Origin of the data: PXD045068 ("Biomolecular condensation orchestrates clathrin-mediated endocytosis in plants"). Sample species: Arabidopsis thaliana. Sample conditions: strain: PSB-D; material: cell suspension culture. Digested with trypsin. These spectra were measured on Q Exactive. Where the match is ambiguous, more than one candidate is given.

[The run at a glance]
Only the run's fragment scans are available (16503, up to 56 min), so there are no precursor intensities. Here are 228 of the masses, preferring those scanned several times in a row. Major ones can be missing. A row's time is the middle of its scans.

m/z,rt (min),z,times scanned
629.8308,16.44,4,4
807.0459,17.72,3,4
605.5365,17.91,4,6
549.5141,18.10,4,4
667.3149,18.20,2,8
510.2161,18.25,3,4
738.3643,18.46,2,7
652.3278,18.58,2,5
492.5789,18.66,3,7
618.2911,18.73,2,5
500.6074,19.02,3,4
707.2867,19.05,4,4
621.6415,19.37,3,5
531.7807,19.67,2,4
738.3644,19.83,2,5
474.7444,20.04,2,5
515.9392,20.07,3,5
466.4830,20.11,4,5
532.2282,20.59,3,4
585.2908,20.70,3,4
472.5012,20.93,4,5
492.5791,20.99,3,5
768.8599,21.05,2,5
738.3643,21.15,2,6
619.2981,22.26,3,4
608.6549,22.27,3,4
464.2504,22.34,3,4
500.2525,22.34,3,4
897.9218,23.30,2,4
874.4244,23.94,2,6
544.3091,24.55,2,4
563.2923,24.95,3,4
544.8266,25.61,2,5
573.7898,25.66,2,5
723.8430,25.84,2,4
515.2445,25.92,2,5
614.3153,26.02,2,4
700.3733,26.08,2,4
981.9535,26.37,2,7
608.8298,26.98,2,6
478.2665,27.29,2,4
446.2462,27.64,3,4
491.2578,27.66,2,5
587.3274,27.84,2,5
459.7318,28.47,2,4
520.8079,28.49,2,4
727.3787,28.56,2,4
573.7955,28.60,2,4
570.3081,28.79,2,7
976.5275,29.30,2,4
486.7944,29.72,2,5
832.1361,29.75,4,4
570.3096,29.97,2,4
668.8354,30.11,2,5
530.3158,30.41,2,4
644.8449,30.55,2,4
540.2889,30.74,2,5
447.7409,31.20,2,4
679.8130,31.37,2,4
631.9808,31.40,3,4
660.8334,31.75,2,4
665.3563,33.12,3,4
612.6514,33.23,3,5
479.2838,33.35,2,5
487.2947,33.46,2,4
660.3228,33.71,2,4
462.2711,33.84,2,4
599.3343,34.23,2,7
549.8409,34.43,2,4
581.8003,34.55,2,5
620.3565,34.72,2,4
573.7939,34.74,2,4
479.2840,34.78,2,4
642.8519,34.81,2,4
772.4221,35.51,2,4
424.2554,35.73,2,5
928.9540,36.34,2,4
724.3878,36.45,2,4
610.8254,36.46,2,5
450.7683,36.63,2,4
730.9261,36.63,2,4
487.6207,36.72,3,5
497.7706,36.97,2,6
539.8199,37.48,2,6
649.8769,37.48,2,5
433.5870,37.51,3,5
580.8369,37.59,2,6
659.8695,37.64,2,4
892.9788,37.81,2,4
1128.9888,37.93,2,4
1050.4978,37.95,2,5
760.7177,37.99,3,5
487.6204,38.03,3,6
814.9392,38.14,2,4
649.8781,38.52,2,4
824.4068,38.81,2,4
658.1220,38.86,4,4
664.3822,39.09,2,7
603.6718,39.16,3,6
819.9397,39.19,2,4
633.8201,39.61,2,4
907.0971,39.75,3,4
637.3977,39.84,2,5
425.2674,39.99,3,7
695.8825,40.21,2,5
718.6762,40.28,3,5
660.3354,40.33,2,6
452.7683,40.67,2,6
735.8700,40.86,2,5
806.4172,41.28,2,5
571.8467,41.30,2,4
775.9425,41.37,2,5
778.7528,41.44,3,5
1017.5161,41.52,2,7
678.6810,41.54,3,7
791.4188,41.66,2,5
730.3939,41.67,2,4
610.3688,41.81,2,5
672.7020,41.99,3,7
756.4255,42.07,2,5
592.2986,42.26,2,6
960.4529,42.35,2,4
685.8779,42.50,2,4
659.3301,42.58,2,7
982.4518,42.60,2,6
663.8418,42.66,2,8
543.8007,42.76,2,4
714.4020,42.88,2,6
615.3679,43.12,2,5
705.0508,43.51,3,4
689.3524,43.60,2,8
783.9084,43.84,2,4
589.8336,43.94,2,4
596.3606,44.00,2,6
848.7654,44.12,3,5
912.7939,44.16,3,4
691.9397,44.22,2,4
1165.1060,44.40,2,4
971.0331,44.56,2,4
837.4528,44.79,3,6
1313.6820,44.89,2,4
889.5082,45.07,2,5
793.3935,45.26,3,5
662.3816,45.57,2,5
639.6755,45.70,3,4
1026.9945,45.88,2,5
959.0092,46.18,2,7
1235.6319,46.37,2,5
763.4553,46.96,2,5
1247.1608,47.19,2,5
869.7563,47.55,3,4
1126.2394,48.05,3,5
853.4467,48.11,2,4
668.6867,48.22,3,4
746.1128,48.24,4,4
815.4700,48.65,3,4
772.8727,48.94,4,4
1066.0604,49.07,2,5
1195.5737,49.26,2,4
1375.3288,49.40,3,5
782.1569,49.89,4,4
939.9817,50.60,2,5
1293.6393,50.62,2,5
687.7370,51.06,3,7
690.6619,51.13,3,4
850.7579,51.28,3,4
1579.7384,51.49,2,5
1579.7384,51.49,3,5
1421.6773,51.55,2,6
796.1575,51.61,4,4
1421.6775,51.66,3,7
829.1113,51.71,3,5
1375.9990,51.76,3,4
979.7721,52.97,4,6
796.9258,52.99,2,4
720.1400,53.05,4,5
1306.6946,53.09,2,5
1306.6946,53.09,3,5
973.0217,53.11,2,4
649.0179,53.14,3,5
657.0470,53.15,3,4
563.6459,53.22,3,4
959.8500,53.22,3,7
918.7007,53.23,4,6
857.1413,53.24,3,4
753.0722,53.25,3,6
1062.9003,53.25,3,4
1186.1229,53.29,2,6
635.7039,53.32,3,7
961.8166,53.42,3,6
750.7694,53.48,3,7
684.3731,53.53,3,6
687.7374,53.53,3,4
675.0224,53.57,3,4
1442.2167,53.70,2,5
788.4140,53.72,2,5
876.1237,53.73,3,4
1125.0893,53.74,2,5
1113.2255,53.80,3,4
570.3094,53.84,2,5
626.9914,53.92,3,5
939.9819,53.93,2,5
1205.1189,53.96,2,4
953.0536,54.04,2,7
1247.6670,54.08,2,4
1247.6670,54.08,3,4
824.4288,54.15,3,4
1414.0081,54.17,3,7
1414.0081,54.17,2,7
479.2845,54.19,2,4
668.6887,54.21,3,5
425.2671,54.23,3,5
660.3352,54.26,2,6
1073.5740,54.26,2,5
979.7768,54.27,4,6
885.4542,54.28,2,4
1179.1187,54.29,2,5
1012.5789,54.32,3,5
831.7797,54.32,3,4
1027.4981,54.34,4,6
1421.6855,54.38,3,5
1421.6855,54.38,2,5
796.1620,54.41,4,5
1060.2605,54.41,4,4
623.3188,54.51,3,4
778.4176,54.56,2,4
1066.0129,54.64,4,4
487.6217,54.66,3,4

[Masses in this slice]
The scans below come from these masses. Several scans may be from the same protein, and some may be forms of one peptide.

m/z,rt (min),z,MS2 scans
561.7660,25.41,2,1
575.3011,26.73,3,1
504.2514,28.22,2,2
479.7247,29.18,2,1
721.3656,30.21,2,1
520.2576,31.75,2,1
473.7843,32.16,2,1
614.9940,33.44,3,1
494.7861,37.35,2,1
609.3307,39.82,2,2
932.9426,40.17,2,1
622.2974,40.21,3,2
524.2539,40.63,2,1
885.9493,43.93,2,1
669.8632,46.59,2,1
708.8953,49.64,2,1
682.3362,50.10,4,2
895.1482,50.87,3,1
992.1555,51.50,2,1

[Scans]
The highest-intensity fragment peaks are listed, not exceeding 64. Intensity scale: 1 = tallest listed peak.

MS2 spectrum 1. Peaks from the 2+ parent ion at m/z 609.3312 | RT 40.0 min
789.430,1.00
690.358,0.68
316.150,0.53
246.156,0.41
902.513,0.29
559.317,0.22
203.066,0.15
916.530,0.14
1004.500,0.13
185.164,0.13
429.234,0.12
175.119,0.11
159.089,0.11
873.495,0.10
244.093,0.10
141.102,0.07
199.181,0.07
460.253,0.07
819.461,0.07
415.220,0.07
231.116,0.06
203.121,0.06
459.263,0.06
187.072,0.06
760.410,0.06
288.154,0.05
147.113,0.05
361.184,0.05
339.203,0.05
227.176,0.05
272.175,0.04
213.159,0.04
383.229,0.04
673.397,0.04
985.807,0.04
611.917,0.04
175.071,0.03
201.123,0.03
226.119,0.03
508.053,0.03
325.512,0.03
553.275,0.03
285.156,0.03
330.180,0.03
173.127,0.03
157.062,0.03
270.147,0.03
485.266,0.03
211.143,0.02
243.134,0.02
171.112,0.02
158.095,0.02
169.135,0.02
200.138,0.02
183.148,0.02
Assignments: 175.12 (y1+) | 246.16 (y2+) | 361.18 (y3+) | 460.25 (y4+) | 559.32 (y5+) | 690.36 (y6+) | 789.43 (y7+) | 902.51 (y8+) | 203.07 (b2+) | 316.15 (b3+) | 429.23 (b4+) | 158.10 (y1-NH3+) | 175.07 (a2+) | 288.15 (a3+) | 185.16 (int. IV-CO) | 187.07 (int. DA) | 199.18 (int. LI-CO) | 203.12 (int. VM-CO) | 213.16 (int. IV) | 227.18 (int. LI) | 231.12 (int. VM)
Top hit: SDLIVMVVDAR
Assignment confidence: 0.99
Protein: GTPase LSG1-1 (LSG1-1, Q9SHS8) (or a close relative)

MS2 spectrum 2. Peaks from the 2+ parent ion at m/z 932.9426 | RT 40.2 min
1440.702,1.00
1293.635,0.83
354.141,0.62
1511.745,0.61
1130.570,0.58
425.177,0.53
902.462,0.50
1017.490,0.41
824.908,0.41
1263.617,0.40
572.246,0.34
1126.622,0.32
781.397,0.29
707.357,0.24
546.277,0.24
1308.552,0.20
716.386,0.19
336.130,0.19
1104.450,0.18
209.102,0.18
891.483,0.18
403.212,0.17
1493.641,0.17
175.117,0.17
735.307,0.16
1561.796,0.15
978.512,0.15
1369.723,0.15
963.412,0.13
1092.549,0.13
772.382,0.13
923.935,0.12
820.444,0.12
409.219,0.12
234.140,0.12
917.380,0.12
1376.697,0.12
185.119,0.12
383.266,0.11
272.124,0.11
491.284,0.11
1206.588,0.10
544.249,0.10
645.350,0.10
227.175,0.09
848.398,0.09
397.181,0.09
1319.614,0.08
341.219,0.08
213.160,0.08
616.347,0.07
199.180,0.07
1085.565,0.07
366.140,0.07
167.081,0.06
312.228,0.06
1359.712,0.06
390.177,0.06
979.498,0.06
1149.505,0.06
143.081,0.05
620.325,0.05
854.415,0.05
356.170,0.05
Assignments: 175.12 (y1+) | 409.22 (y3+) | 546.28 (y4+) | 645.35 (y5+) | 716.39 (y6+) | 902.46 (y7+) | 1017.49 (y8+) | 1130.57 (y9+) | 1293.64 (y10+) | 1440.70 (y11+) | 1511.75 (y12+) | 824.91 (y13++) | 354.14 (b3+) | 425.18 (b4+) | 572.25 (b5+) | 735.31 (b6+) | 848.40 (b7+) | 963.41 (b8+) | 1149.51 (b9+) | 1319.61 (b11+) | 336.13 (b3-H2O+) | 397.18 (a4+) | 544.25 (a5+) | 923.94 (precursor-H2O++) | 209.10 (int. HA) | 356.17 (int. HAF)
Top hit: SEHAFYLDWAVHSFR
Assignment confidence: 0.99
Protein: 5-methyltetrahydropteroyltriglutamate--homocysteine methyltransferase 1 (MS1, O50008)

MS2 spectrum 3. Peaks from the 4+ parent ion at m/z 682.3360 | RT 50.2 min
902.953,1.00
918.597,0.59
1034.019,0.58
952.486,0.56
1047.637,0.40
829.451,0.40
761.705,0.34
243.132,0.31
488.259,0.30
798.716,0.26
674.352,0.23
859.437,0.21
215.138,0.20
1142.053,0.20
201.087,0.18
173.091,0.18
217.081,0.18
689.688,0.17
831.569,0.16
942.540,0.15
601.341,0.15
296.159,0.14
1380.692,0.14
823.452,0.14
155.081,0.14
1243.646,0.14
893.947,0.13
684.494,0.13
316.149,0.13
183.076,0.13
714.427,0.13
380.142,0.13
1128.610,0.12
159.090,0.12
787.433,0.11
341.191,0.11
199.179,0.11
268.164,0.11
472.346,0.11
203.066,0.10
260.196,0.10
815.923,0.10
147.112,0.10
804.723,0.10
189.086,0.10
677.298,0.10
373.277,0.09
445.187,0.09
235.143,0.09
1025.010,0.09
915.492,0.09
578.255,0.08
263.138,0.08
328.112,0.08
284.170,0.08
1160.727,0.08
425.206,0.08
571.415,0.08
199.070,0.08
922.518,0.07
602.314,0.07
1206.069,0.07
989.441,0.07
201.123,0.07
Assignments: 147.11 (y1+) | 284.17 (y2+) | 341.19 (y3+) | 488.26 (y4+) | 601.34 (y5+) | 201.12 (y5+++) | 714.43 (y6+) | 829.45 (y7+) | 942.54 (y8+) | 1128.61 (y9+) | 1243.65 (y10+) | 1380.69 (y11+) | 815.92 (y13++) | 859.44 (y14++) | 902.95 (y15++) | 602.31 (y15+++) | 952.49 (y16++) | 1034.02 (y17++) | 689.69 (y17+++) | 1142.05 (y19++) | 761.71 (y19+++) | 804.72 (y20+++) | 201.09 (b2+) | 893.95 (y15-H2O++) | 1025.01 (y17-H2O++) | 183.08 (b2-H2O+) | 296.16 (b3-H2O+) | 425.21 (b4-H2O+) | 173.09 (a2+) | 189.09 (int. ES-CO) | 199.07 (int. ES-H2O) | 215.14 (int. LE-CO) | 217.08 (int. ES) | 235.14 (int. YV-CO) | 243.13 (int. LE) | 263.14 (int. YV) | 380.14 (int. SEY) | 159.09 (W immonium)
Top hit: EALESEYVSSHLHDWIDLIFGHK as its M+1 isotope
Assignment confidence: 0.99
Protein: BEACH domain-containing protein B (BCHB, F4I9T0)

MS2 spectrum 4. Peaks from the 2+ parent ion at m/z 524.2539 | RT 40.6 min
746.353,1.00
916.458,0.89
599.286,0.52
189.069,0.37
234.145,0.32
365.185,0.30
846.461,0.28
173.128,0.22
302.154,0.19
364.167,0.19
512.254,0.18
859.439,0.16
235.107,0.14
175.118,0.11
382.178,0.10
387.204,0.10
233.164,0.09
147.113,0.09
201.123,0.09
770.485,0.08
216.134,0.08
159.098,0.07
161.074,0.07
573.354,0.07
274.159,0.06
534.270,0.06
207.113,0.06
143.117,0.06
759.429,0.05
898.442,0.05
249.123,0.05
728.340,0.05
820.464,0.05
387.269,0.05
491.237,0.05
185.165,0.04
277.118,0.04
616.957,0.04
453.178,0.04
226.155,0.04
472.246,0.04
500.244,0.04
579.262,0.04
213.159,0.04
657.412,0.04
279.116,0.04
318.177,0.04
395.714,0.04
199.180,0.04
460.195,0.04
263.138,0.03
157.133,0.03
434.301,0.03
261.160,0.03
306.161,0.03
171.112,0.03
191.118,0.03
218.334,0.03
Assignments: 147.11 (y1+) | 234.15 (y2+) | 365.19 (y3+) | 512.25 (y4+) | 599.29 (y5+) | 746.35 (y6+) | 859.44 (y7+) | 916.46 (y8+) | 189.07 (b2+) | 302.15 (b3+) | 216.13 (y2-H2O+) | 728.34 (y6-H2O+) | 898.44 (y8-H2O+) | 161.07 (a2+) | 274.16 (a3+) | 143.12 (int. GI-CO) | 171.11 (int. GI) | 207.11 (int. FS-CO) | 233.16 (int. IF-CO) | 235.11 (int. FS) | 261.16 (int. IF) | 279.12 (int. FM) | 364.17 (int. FSF-H2O) | 382.18 (int. FSF) | 453.18 (int. SFMS)
Top hit: MGIFSFMSK
Assignment confidence: 0.99
Protein: BEACH domain-containing protein B (BCHB, F4I9T0)
Looks chimeric with: SISWWLVR (2+, m/z 523.79): 175.12 (y1+) | 201.12 (b2+) | 387.27 (y3+) | 573.35 (y4+) | 759.43 (y5+) | 846.46 (y6+)

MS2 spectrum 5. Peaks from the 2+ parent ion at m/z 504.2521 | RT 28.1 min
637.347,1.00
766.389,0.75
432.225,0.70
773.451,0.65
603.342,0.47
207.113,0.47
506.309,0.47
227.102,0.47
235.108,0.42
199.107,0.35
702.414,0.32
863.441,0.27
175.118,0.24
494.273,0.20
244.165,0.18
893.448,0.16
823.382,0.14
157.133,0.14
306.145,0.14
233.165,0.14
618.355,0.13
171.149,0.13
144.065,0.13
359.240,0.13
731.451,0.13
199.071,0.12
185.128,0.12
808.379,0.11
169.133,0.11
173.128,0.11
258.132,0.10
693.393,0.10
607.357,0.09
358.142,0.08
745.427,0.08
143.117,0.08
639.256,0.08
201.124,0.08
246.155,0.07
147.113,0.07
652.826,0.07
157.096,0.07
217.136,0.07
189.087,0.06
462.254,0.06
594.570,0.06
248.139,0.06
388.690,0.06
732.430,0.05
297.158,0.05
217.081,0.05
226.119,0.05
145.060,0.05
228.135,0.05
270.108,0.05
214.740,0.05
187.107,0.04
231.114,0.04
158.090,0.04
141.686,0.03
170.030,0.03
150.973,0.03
Assignments: 175.12 (y1+) | 246.16 (y2+) | 359.24 (y3+) | 506.31 (y4+) | 637.35 (y5+) | 766.39 (y6+) | 863.44 (y7+) | 432.23 (y7++) | 145.06 (b2+) | 158.09 (y1-NH3+) | 358.14 (int. PEM)
Top hit: GSPEMFIAR
Assignment confidence: 0.99
Protein: BEACH domain-containing protein B (BCHB, F4I9T0)
Looks chimeric with: AYAVSVLER (2+, m/z 504.28): 235.11 (b2+) | 306.15 (b3+) | 603.34 (y5+) | 702.41 (y6+) | 773.45 (y7+)

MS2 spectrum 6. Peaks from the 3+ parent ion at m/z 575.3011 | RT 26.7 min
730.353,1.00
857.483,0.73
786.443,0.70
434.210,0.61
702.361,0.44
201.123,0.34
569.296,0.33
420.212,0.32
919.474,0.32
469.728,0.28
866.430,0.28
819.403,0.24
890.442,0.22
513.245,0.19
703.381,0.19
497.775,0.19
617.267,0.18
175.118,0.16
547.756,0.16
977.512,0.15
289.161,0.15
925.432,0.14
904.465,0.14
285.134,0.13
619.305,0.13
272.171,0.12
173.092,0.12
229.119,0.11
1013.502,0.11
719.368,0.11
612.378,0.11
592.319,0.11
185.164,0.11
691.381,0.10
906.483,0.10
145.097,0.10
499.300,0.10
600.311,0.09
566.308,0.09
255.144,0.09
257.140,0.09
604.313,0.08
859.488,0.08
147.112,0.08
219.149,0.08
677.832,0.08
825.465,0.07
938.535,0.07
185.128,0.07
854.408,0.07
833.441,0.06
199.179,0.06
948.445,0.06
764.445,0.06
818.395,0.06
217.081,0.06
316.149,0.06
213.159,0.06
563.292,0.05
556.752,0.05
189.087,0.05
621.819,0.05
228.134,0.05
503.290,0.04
Assignments: 175.12 (y1+) | 272.17 (y2+) | 499.30 (y4+) | 612.38 (y5+) | 786.44 (y7+) | 857.48 (y8+) | 497.78 (y9++) | 617.27 (b5+) | 730.35 (b6+) | 434.21 (b7++) | 469.73 (b8++) | 513.25 (b9++) | 255.14 (y2-NH3+) | 977.51 (y9-NH3+) | 547.76 (b10-H2O++) | 702.36 (a6+) | 569.30 (precursor-H2O+++) | 185.13 (int. AL) | 201.12 (int. SL) | 228.13 (int. QV)
Top hit: MREEALHASSLQVPR
Assignment confidence: 0.99
Protein: GTPase LSG1-1 (LSG1-1, Q9SHS8)

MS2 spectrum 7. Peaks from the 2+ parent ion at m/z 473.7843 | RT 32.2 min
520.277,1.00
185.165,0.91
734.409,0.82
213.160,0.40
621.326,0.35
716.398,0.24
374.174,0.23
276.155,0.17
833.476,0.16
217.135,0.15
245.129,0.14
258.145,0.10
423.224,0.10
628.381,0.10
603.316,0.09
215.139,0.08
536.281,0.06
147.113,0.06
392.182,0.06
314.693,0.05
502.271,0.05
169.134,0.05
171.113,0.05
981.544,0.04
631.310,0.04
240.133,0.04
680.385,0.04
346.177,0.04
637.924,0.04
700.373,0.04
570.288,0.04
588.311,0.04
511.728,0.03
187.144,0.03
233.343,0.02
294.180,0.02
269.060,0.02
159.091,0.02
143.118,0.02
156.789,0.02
Assignments: 147.11 (y1+) | 276.16 (y2+) | 423.22 (y3+) | 520.28 (y4+) | 621.33 (y5+) | 734.41 (y6+) | 833.48 (y7+) | 213.16 (b2+) | 258.15 (y2-H2O+) | 502.27 (y4-H2O+) | 603.32 (y5-H2O+) | 716.40 (y6-H2O+) | 185.17 (a2+) | 187.14 (int. LT-CO) | 215.14 (int. LT) | 217.14 (int. PF-CO) | 245.13 (int. PF) | 346.18 (int. TPF) | 374.17 (int. PFE)
Top hit: LVLTPFEK
Assignment confidence: 0.99
Protein: GTPase LSG1-1 (LSG1-1, Q9SHS8) (or a close relative)

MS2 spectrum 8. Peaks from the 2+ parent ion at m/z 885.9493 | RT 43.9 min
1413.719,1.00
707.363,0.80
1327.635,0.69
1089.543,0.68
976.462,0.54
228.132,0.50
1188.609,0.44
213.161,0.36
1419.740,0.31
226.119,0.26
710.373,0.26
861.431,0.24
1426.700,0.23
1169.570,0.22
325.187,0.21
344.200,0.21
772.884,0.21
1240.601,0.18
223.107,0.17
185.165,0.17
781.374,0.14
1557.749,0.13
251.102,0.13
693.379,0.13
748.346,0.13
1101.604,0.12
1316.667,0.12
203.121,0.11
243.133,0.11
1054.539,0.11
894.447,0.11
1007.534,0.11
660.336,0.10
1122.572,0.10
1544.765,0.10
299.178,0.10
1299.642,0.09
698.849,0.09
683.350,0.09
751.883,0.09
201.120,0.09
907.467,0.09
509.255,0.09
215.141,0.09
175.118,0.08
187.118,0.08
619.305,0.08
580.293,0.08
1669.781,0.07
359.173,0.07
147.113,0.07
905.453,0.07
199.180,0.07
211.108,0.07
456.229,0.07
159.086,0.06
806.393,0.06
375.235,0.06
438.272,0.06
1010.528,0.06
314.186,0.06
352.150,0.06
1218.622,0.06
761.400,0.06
Assignments: 147.11 (y1+) | 1240.60 (y11+) | 1327.64 (y12+) | 1426.70 (y13+) | 344.20 (b3+)
Top hit: MLVVSVFVSNSSNMQK as its M+1 isotope
Assignment confidence: 0.45
Protein: Phosphatidate cytidylyltransferase (C24_LOCUS18856, A0A5S9XVF5), if the peptide is right

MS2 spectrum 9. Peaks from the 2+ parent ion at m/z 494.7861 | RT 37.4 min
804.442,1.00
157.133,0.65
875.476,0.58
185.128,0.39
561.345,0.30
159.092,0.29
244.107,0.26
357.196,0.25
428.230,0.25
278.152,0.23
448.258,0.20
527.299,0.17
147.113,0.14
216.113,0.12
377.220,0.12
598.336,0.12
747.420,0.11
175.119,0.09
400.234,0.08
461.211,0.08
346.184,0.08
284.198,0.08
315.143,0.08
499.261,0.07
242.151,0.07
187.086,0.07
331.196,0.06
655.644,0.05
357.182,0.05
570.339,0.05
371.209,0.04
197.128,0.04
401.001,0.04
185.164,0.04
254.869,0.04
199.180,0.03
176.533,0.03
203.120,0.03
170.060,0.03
Assignments: 147.11 (y1+) | 278.15 (y2+) | 377.22 (y3+) | 448.26 (y4+) | 561.35 (y5+) | 747.42 (y6+) | 804.44 (y7+) | 875.48 (y8+) | 185.13 (b2+) | 242.15 (b3+) | 428.23 (b4+) | 157.13 (a2+) | 400.23 (a4+) | 216.11 (int. GW-CO) | 244.11 (int. GW) | 284.20 (int. LAV) | 315.14 (int. AGW) | 371.21 (int. WLA) | 159.09 (W immonium)
Top hit: LAGWLAVMK
Assignment confidence: 0.99
Protein: BEACH domain-containing protein B (BCHB, F4I9T0)

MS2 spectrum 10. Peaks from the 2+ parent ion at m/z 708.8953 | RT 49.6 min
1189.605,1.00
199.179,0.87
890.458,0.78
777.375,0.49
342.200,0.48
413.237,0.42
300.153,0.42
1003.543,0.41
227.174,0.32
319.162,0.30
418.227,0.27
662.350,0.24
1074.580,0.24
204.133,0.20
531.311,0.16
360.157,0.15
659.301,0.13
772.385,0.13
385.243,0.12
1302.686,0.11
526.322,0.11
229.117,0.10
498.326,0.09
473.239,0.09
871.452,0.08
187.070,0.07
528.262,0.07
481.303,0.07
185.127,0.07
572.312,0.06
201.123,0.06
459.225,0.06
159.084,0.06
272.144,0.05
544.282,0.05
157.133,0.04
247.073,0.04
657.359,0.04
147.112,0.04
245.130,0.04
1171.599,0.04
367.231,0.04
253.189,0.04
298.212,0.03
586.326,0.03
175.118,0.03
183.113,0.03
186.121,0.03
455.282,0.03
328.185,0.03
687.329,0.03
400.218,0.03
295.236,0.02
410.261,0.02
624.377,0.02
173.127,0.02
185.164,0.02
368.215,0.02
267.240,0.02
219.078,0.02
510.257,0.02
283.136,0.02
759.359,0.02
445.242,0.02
Assignments: 147.11 (y1+) | 204.13 (y2+) | 319.16 (y3+) | 418.23 (y4+) | 531.31 (y5+) | 662.35 (y6+) | 777.38 (y7+) | 890.46 (y8+) | 1003.54 (y9+) | 1074.58 (y10+) | 1189.61 (y11+) | 1302.69 (y12+) | 227.17 (b2+) | 342.20 (b3+) | 413.24 (b4+) | 526.32 (b5+) | 186.12 (y2-H2O+) | 400.22 (y4-H2O+) | 759.36 (y7-H2O+) | 1171.60 (y11-H2O+) | 199.18 (a2+) | 385.24 (a4+) | 498.33 (a5+) | 157.13 (int. AL-CO) | 185.13 (int. AL) | 187.07 (int. DA) | 201.12 (int. LD-CO) | 219.08 (int. DM-CO) | 229.12 (int. LD) | 245.13 (int. ML) | 247.07 (int. DM) | 298.21 (int. ALL) | 300.15 (int. LDA) | 328.19 (int. LVD) | 360.16 (int. LDM) | 459.23 (int. DMLV) | 473.24 (int. LLDM)
Top hit: LLDALLDMLVDGK as its M+1 isotope
Assignment confidence: 0.99
Protein: BEACH domain-containing protein B (BCHB, F4I9T0)

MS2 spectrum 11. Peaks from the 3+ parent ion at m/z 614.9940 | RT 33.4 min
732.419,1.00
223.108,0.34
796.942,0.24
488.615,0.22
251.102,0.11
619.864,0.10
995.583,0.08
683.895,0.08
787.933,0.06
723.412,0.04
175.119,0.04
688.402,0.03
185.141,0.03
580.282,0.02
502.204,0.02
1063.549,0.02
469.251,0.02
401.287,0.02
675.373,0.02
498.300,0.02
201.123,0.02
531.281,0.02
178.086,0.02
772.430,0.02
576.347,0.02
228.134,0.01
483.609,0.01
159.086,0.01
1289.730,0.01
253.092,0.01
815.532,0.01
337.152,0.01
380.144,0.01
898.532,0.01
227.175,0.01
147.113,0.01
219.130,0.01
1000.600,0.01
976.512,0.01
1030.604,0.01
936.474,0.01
Assignments: 175.12 (y1+) | 401.29 (y3+) | 688.40 (y6+) | 898.53 (y8+) | 995.58 (y9+) | 498.30 (y9++) | 576.35 (y10++) | 619.86 (y11++) | 683.90 (y12++) | 732.42 (y13++) | 488.62 (y13+++) | 796.94 (y14++) | 251.10 (b2+) | 380.14 (b3+) | 675.37 (y12-NH3++) | 723.41 (y13-H2O++) | 787.93 (y14-H2O++) | 223.11 (a2+) | 227.18 (int. LL) | 469.25 (int. PQSR)
Top hit: SYEPQSRPPLASELLR
Assignment confidence: 0.99
Protein: GTPase LSG1-1 (LSG1-1, Q9SHS8)

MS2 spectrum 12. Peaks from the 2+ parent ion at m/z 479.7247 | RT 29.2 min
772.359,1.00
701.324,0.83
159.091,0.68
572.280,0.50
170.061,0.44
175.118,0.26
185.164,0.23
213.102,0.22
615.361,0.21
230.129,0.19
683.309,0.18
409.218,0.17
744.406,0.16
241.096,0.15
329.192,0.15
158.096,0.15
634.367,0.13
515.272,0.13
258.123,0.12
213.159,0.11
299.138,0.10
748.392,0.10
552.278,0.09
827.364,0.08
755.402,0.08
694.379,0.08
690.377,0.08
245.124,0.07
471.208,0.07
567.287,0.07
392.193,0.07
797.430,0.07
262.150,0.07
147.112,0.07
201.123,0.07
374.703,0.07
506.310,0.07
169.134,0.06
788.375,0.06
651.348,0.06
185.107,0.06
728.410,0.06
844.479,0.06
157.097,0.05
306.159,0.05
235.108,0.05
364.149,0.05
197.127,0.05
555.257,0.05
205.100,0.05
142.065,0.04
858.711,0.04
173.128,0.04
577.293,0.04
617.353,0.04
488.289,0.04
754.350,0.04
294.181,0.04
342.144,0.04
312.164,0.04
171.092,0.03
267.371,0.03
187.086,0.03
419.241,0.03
Assignments: 175.12 (y1+) | 262.15 (y2+) | 409.22 (y3+) | 572.28 (y4+) | 701.32 (y5+) | 772.36 (y6+) | 258.12 (b2+) | 245.12 (y2-NH3+) | 392.19 (y3-NH3+) | 555.26 (y4-NH3+) | 683.31 (y5-H2O+) | 754.35 (y6-H2O+) | 230.13 (a2+) | 471.21 (precursor-NH3++) | 235.11 (int. FS) | 364.15 (int. AEY) | 159.09 (W immonium)
Top hit: WAEYFSR
Assignment confidence: 0.99
Protein: GTPase LSG1-1 (LSG1-1, Q9SHS8)

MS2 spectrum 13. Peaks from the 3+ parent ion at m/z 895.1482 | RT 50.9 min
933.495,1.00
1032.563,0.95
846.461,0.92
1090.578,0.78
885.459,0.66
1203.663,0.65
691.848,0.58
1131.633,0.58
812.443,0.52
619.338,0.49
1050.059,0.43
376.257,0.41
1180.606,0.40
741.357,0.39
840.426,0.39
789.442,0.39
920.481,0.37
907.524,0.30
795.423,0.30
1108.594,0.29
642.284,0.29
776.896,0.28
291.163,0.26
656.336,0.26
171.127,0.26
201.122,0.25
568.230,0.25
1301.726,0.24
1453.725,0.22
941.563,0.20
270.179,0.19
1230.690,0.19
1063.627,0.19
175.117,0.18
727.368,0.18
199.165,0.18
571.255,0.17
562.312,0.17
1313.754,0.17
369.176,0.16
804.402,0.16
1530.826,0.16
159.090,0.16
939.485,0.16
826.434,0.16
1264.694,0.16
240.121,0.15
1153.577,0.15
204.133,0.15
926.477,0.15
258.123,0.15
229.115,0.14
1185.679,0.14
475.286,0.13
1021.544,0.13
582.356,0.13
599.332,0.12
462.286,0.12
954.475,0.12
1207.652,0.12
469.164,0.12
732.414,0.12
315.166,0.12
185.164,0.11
Assignments: 204.13 (y2+) | 291.16 (y3+) | 475.29 (y5+) | 562.31 (y6+) | 619.34 (y7+) | 732.41 (y8+) | 789.44 (y9+) | 846.46 (y10+) | 933.50 (y11+) | 1032.56 (y12+) | 1131.63 (y13+) | 1230.69 (y14+) | 1301.73 (y15+) | 270.18 (b3+) | 599.33 (b6+) | 812.44 (b8+) | 1180.61 (b12+) | 1453.73 (b15+) | 1090.58 (y24-H2O++) | 795.42 (b8-NH3+) | 201.12 (int. SL) | 229.12 (int. VE) | 315.17 (int. SLN) | 369.18 (int. PAAE)
Top hit: GLVESLNVPAAEMAAVVVSGGIGSALSGK
Assignment confidence: 0.99
Protein: BEACH domain-containing protein B (BCHB, F4I9T0)
Looks chimeric with: RISGTLLSLMIQYVSNPDLPQPLK (3+, m/z 895.16): 582.36 (y5+) | 907.52 (y8+) | 1108.59 (y10+) | 1207.65 (y11+) | 1313.75 (b12+)

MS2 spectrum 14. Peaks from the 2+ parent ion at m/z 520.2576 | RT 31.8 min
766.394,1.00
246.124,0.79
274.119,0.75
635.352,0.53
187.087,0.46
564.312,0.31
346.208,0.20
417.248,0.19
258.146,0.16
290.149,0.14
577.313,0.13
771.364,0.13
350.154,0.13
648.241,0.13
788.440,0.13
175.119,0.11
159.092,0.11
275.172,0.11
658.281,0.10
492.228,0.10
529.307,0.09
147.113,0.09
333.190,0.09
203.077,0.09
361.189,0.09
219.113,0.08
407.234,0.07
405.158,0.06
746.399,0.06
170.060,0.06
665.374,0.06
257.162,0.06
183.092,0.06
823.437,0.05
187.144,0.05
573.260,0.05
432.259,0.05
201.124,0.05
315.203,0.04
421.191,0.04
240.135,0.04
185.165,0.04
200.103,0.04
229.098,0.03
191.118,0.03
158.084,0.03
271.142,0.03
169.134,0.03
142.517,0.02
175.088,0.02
Assignments: 147.11 (y1+) | 275.17 (y2+) | 346.21 (y3+) | 417.25 (y4+) | 564.31 (y5+) | 635.35 (y6+) | 766.39 (y7+) | 274.12 (b2+) | 405.16 (b3+) | 257.16 (y2-H2O+) | 258.15 (y2-NH3+) | 246.12 (a2+) | 191.12 (int. AF-CO) | 200.10 (int. AQ) | 219.11 (int. AF) | 271.14 (int. AAQ) | 290.15 (int. AFA) | 350.15 (int. MAF) | 361.19 (int. AFAA) | 421.19 (int. MAFA) | 159.09 (W immonium)
Top hit: SWMAFAAQK
Assignment confidence: 0.90
Protein: a variant or close relative of 5-methyltetrahydropteroyltriglutamate--homocysteine methyltransferase 1 (MS1, O50008)

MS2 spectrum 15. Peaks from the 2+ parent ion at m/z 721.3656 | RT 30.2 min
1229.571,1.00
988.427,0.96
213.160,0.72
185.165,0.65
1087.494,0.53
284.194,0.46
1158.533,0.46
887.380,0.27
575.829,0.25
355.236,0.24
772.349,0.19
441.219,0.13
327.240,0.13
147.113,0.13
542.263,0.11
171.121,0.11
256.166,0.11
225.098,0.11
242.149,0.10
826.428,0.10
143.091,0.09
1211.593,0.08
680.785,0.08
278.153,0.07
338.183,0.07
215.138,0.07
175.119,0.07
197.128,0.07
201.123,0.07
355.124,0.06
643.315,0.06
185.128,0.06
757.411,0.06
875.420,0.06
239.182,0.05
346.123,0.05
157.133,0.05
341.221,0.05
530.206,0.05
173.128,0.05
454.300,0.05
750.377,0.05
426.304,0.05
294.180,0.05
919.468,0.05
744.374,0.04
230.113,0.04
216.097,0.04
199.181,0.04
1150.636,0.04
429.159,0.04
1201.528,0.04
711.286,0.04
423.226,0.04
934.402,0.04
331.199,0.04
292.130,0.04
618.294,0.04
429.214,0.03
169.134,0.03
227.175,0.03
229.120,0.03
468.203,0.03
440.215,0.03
Assignments: 147.11 (y1+) | 278.15 (y2+) | 441.22 (y3+) | 542.26 (y4+) | 643.32 (y5+) | 772.35 (y6+) | 887.38 (y7+) | 988.43 (y8+) | 1087.49 (y9+) | 1158.53 (y10+) | 1229.57 (y11+) | 213.16 (b2+) | 284.19 (b3+) | 355.24 (b4+) | 454.30 (b5+) | 185.17 (a2+) | 327.24 (a4+) | 426.30 (a5+) | 157.13 (int. LA-CO) | 173.13 (int. VT-CO) | 185.13 (int. LA) | 201.12 (int. VT) | 242.15 (int. AAV) | 256.17 (int. LAA) | 346.12 (int. TDE)
Top hit: VLAAVTDETTYMK
Assignment confidence: 0.99
Protein: BEACH domain-containing protein B (BCHB, F4I9T0)

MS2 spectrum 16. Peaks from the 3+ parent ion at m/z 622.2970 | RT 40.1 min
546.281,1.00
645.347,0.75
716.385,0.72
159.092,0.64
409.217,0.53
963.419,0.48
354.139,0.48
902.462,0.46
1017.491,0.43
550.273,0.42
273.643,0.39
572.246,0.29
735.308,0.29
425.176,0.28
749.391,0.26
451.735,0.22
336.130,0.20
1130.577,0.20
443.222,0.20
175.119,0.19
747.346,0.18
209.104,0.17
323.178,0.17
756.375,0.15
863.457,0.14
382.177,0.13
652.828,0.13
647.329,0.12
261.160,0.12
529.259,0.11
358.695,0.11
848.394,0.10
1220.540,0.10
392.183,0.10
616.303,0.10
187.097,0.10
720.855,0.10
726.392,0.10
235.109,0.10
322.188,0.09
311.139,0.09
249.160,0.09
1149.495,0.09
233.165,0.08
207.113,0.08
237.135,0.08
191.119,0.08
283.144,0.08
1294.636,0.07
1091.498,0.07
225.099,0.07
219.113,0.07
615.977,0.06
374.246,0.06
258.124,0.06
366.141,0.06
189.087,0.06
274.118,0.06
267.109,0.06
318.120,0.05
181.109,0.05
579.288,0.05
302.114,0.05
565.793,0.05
Same neutral mass as scan 2, at another charge and at about the same time. Shared peaks include scan 2's y1+, y3+, y4+, y5+, y6+, y7+, y8+ and y9+.
Assignments: 175.12 (y1+) | 322.19 (y2+) | 409.22 (y3+) | 546.28 (y4+) | 273.64 (y4++) | 645.35 (y5+) | 323.18 (y5++) | 716.39 (y6+) | 358.70 (y6++) | 902.46 (y7+) | 451.74 (y7++) | 1017.49 (y8+) | 1130.58 (y9+) | 565.79 (y9++) | 647.33 (y10++) | 720.86 (y11++) | 756.38 (y12++) | 550.27 (y13+++) | 354.14 (b3+) | 425.18 (b4+) | 572.25 (b5+) | 735.31 (b6+) | 848.39 (b7+) | 963.42 (b8+) | 1149.50 (b9+) | 1220.54 (b10+) | 529.26 (y4-NH3+) | 443.22 (y7-NH3++) | 336.13 (b3-H2O+) | 189.09 (a2+) | 181.11 (int. HA-CO) | 191.12 (int. AF-CO) | 207.11 (int. SF-CO) | 209.10 (int. HA) | 219.11 (int. AF) | 225.10 (int. HS) | 235.11 (int. SF) | 237.14 (int. VH) | 258.12 (int. WA) | 267.11 (int. EH) | 274.12 (int. DW-CO) | 283.14 (int. FY-CO) | 302.11 (int. DW) | 311.14 (int. FY) | 382.18 (int. AFY) | 392.18 (int. YLD) | 159.09 (W immonium)
Top hit: SEHAFYLDWAVHSFR
Assignment confidence: 0.99
Protein: 5-methyltetrahydropteroyltriglutamate--homocysteine methyltransferase 1 (MS1, O50008)

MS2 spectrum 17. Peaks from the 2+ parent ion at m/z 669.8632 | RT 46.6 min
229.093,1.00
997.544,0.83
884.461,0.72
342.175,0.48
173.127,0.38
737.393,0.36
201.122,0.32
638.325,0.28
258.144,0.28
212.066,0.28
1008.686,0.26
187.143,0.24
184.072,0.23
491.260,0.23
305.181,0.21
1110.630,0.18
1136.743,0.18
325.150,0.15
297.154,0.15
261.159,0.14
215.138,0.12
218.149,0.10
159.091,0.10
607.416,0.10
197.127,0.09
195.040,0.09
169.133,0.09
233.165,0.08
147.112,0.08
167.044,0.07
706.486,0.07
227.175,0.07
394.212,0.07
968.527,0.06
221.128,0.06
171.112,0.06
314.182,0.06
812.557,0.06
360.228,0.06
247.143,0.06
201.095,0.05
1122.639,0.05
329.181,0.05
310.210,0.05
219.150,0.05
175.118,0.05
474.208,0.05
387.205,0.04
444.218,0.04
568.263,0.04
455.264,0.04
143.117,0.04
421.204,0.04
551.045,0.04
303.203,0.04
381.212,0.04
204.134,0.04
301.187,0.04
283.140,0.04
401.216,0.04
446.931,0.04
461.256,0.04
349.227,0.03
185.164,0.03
Assignments: 147.11 (y1+) | 218.15 (y2+) | 305.18 (y3+) | 491.26 (y4+) | 638.33 (y5+) | 737.39 (y6+) | 884.46 (y7+) | 997.54 (y8+) | 1110.63 (y9+) | 229.09 (b2+) | 342.18 (b3+) | 455.26 (b4+) | 201.12 (y2-NH3+) | 212.07 (b2-NH3+) | 325.15 (b3-NH3+) | 201.10 (a2+) | 314.18 (a3+) | 219.15 (int. FV-CO) | 227.18 (int. IL) | 233.17 (int. LF-CO) | 247.14 (int. FV) | 261.16 (int. LF) | 360.23 (int. LFV) | 394.21 (int. FVF) | 159.09 (W immonium)
Top hit: NNILFVFWSAK
Assignment confidence: 0.99
Protein: GTPase LSG1-1 (LSG1-1, Q9SHS8)

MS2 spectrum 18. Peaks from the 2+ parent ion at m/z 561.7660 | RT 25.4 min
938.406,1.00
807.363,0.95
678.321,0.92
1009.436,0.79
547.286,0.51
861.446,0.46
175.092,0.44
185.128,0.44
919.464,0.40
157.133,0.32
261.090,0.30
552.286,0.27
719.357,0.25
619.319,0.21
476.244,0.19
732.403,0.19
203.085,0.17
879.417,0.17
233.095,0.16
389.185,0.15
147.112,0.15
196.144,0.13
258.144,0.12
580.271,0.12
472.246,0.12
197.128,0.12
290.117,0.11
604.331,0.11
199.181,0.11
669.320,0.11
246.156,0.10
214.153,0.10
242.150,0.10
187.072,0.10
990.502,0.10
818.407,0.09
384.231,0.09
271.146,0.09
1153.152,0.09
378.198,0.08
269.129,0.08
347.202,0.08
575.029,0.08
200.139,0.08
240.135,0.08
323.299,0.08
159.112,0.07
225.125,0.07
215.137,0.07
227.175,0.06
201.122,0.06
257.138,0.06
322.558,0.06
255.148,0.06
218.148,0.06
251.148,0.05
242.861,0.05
Assignments: 246.16 (y2+) | 347.20 (y3+) | 476.24 (y4+) | 547.29 (y5+) | 678.32 (y6+) | 807.36 (y7+) | 938.41 (y8+) | 1009.44 (y9+) | 185.13 (b2+) | 157.13 (a2+) | 203.09 (int. AM) | 233.10 (int. ME-CO) | 261.09 (int. ME)
Top hit: IAMEMAETAR
Assignment confidence: 0.99
Protein: BEACH domain-containing protein B (BCHB, F4I9T0)

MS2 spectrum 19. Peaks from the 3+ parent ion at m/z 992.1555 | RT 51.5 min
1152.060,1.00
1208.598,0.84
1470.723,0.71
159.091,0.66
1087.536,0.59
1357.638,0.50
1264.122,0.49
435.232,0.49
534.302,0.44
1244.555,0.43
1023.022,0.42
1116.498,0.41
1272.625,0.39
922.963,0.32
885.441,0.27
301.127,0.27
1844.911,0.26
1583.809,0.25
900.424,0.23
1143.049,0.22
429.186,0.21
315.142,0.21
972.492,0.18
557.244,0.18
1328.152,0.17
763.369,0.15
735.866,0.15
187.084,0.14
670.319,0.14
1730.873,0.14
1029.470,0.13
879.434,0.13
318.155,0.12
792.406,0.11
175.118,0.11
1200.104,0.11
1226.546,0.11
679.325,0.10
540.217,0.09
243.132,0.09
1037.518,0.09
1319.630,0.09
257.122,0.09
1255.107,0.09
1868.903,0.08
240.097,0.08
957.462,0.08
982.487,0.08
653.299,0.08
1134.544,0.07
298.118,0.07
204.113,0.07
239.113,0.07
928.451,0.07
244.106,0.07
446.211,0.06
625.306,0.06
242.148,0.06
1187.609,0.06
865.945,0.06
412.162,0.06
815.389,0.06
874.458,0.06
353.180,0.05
Assignments: 175.12 (y1+) | 435.23 (y3+) | 534.30 (y4+) | 763.37 (y6+) | 900.42 (y7+) | 1116.50 (y9+) | 1244.56 (y10+) | 1357.64 (y11+) | 679.33 (y11++) | 1470.72 (y12+) | 735.87 (y12++) | 1583.81 (y13+) | 792.41 (y13++) | 1730.87 (y14+) | 865.95 (y14++) | 1844.91 (y15+) | 922.96 (y15++) | 972.49 (y16++) | 1023.02 (y17++) | 1087.54 (y18++) | 1152.06 (y19++) | 1208.60 (y20++) | 1272.63 (y21++) | 301.13 (b3+) | 429.19 (b4+) | 557.24 (b5+) | 670.32 (b6+) | 1029.47 (b9+) | 1226.55 (y10-H2O+) | 1143.05 (y19-H2O++) | 1200.10 (y20-NH3++) | 1264.12 (y21-NH3++) | 1328.15 (y22-NH3++) | 412.16 (b4-NH3+) | 540.22 (b5-NH3+) | 653.30 (b6-NH3+) | 242.15 (int. QL) | 243.13 (int. LE) | 244.11 (int. GW) | 257.12 (int. QQ) | 315.14 (int. WQ) | 159.09 (W immonium)
Top hit: GGWQQLEETVNFILLQSEHNDVPYR as its M+2 isotope
Assignment confidence: 0.99
Protein: BEACH domain-containing protein B (BCHB, F4I9T0)

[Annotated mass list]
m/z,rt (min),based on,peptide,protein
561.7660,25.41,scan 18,IAMEMAETAR,BCHB
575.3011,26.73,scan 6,MREEALHASSLQVPR,LSG1-1
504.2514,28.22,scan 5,GSPEMFIAR,BCHB
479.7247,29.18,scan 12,WAEYFSR,LSG1-1
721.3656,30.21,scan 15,VLAAVTDETTYMK,BCHB
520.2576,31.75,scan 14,SWMAFAAQK,a variant or close relative of MS1
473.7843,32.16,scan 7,LVLTPFEK,LSG1-1 (or a close relative)
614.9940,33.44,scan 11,SYEPQSRPPLASELLR,LSG1-1
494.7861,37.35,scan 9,LAGWLAVMK,BCHB
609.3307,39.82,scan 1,SDLIVMVVDAR,LSG1-1 (or a close relative)
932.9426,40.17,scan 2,SEHAFYLDWAVHSFR,MS1
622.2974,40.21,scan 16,SEHAFYLDWAVHSFR,MS1
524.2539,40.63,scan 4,MGIFSFMSK,BCHB
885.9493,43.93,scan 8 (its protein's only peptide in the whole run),MLVVSVFVSNSSNMQK as its M+1 isotope (only a guess),"Phosphatidate cytidylyltransferase (A0A5S9XVF5), if the peptide is right (rests on one peptide)"
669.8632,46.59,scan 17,NNILFVFWSAK,LSG1-1
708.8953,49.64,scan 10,LLDALLDMLVDGK as its M+1 isotope,BCHB
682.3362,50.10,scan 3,EALESEYVSSHLHDWIDLIFGHK as its M+1 isotope,BCHB
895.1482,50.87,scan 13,GLVESLNVPAAEMAAVVVSGGIGSALSGK,BCHB
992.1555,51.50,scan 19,GGWQQLEETVNFILLQSEHNDVPYR as its M+2 isotope,BCHB

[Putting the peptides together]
- Scans 1, 6, 7, 11, 12 and 17: 6 peptides of GTPase LSG1-1 (LSG1-1, Q9SHS8). These scans cover residues 95-109, 146-153, 168-178, 219-236 and 414-429 of its 537 residues. 2 of the peptides could also come from a close relative.
- Scans 2, 14 and 16: 2 peptides of 5-methyltetrahydropteroyltriglutamate--homocysteine methyltransferase 1 (MS1, O50008) or of its close relatives.
- Scans 3, 4, 5, 9, 10, 13, 15, 18 and 19: 9 peptides of BEACH domain-containing protein B (BCHB, F4I9T0). These scans cover residues 306-318, 490-498, 1194-1218, 1369-1397, 1532-1544, 1781-1789, 1939-1948, 2135-2143 and 2146-2168 of its 2604 residues.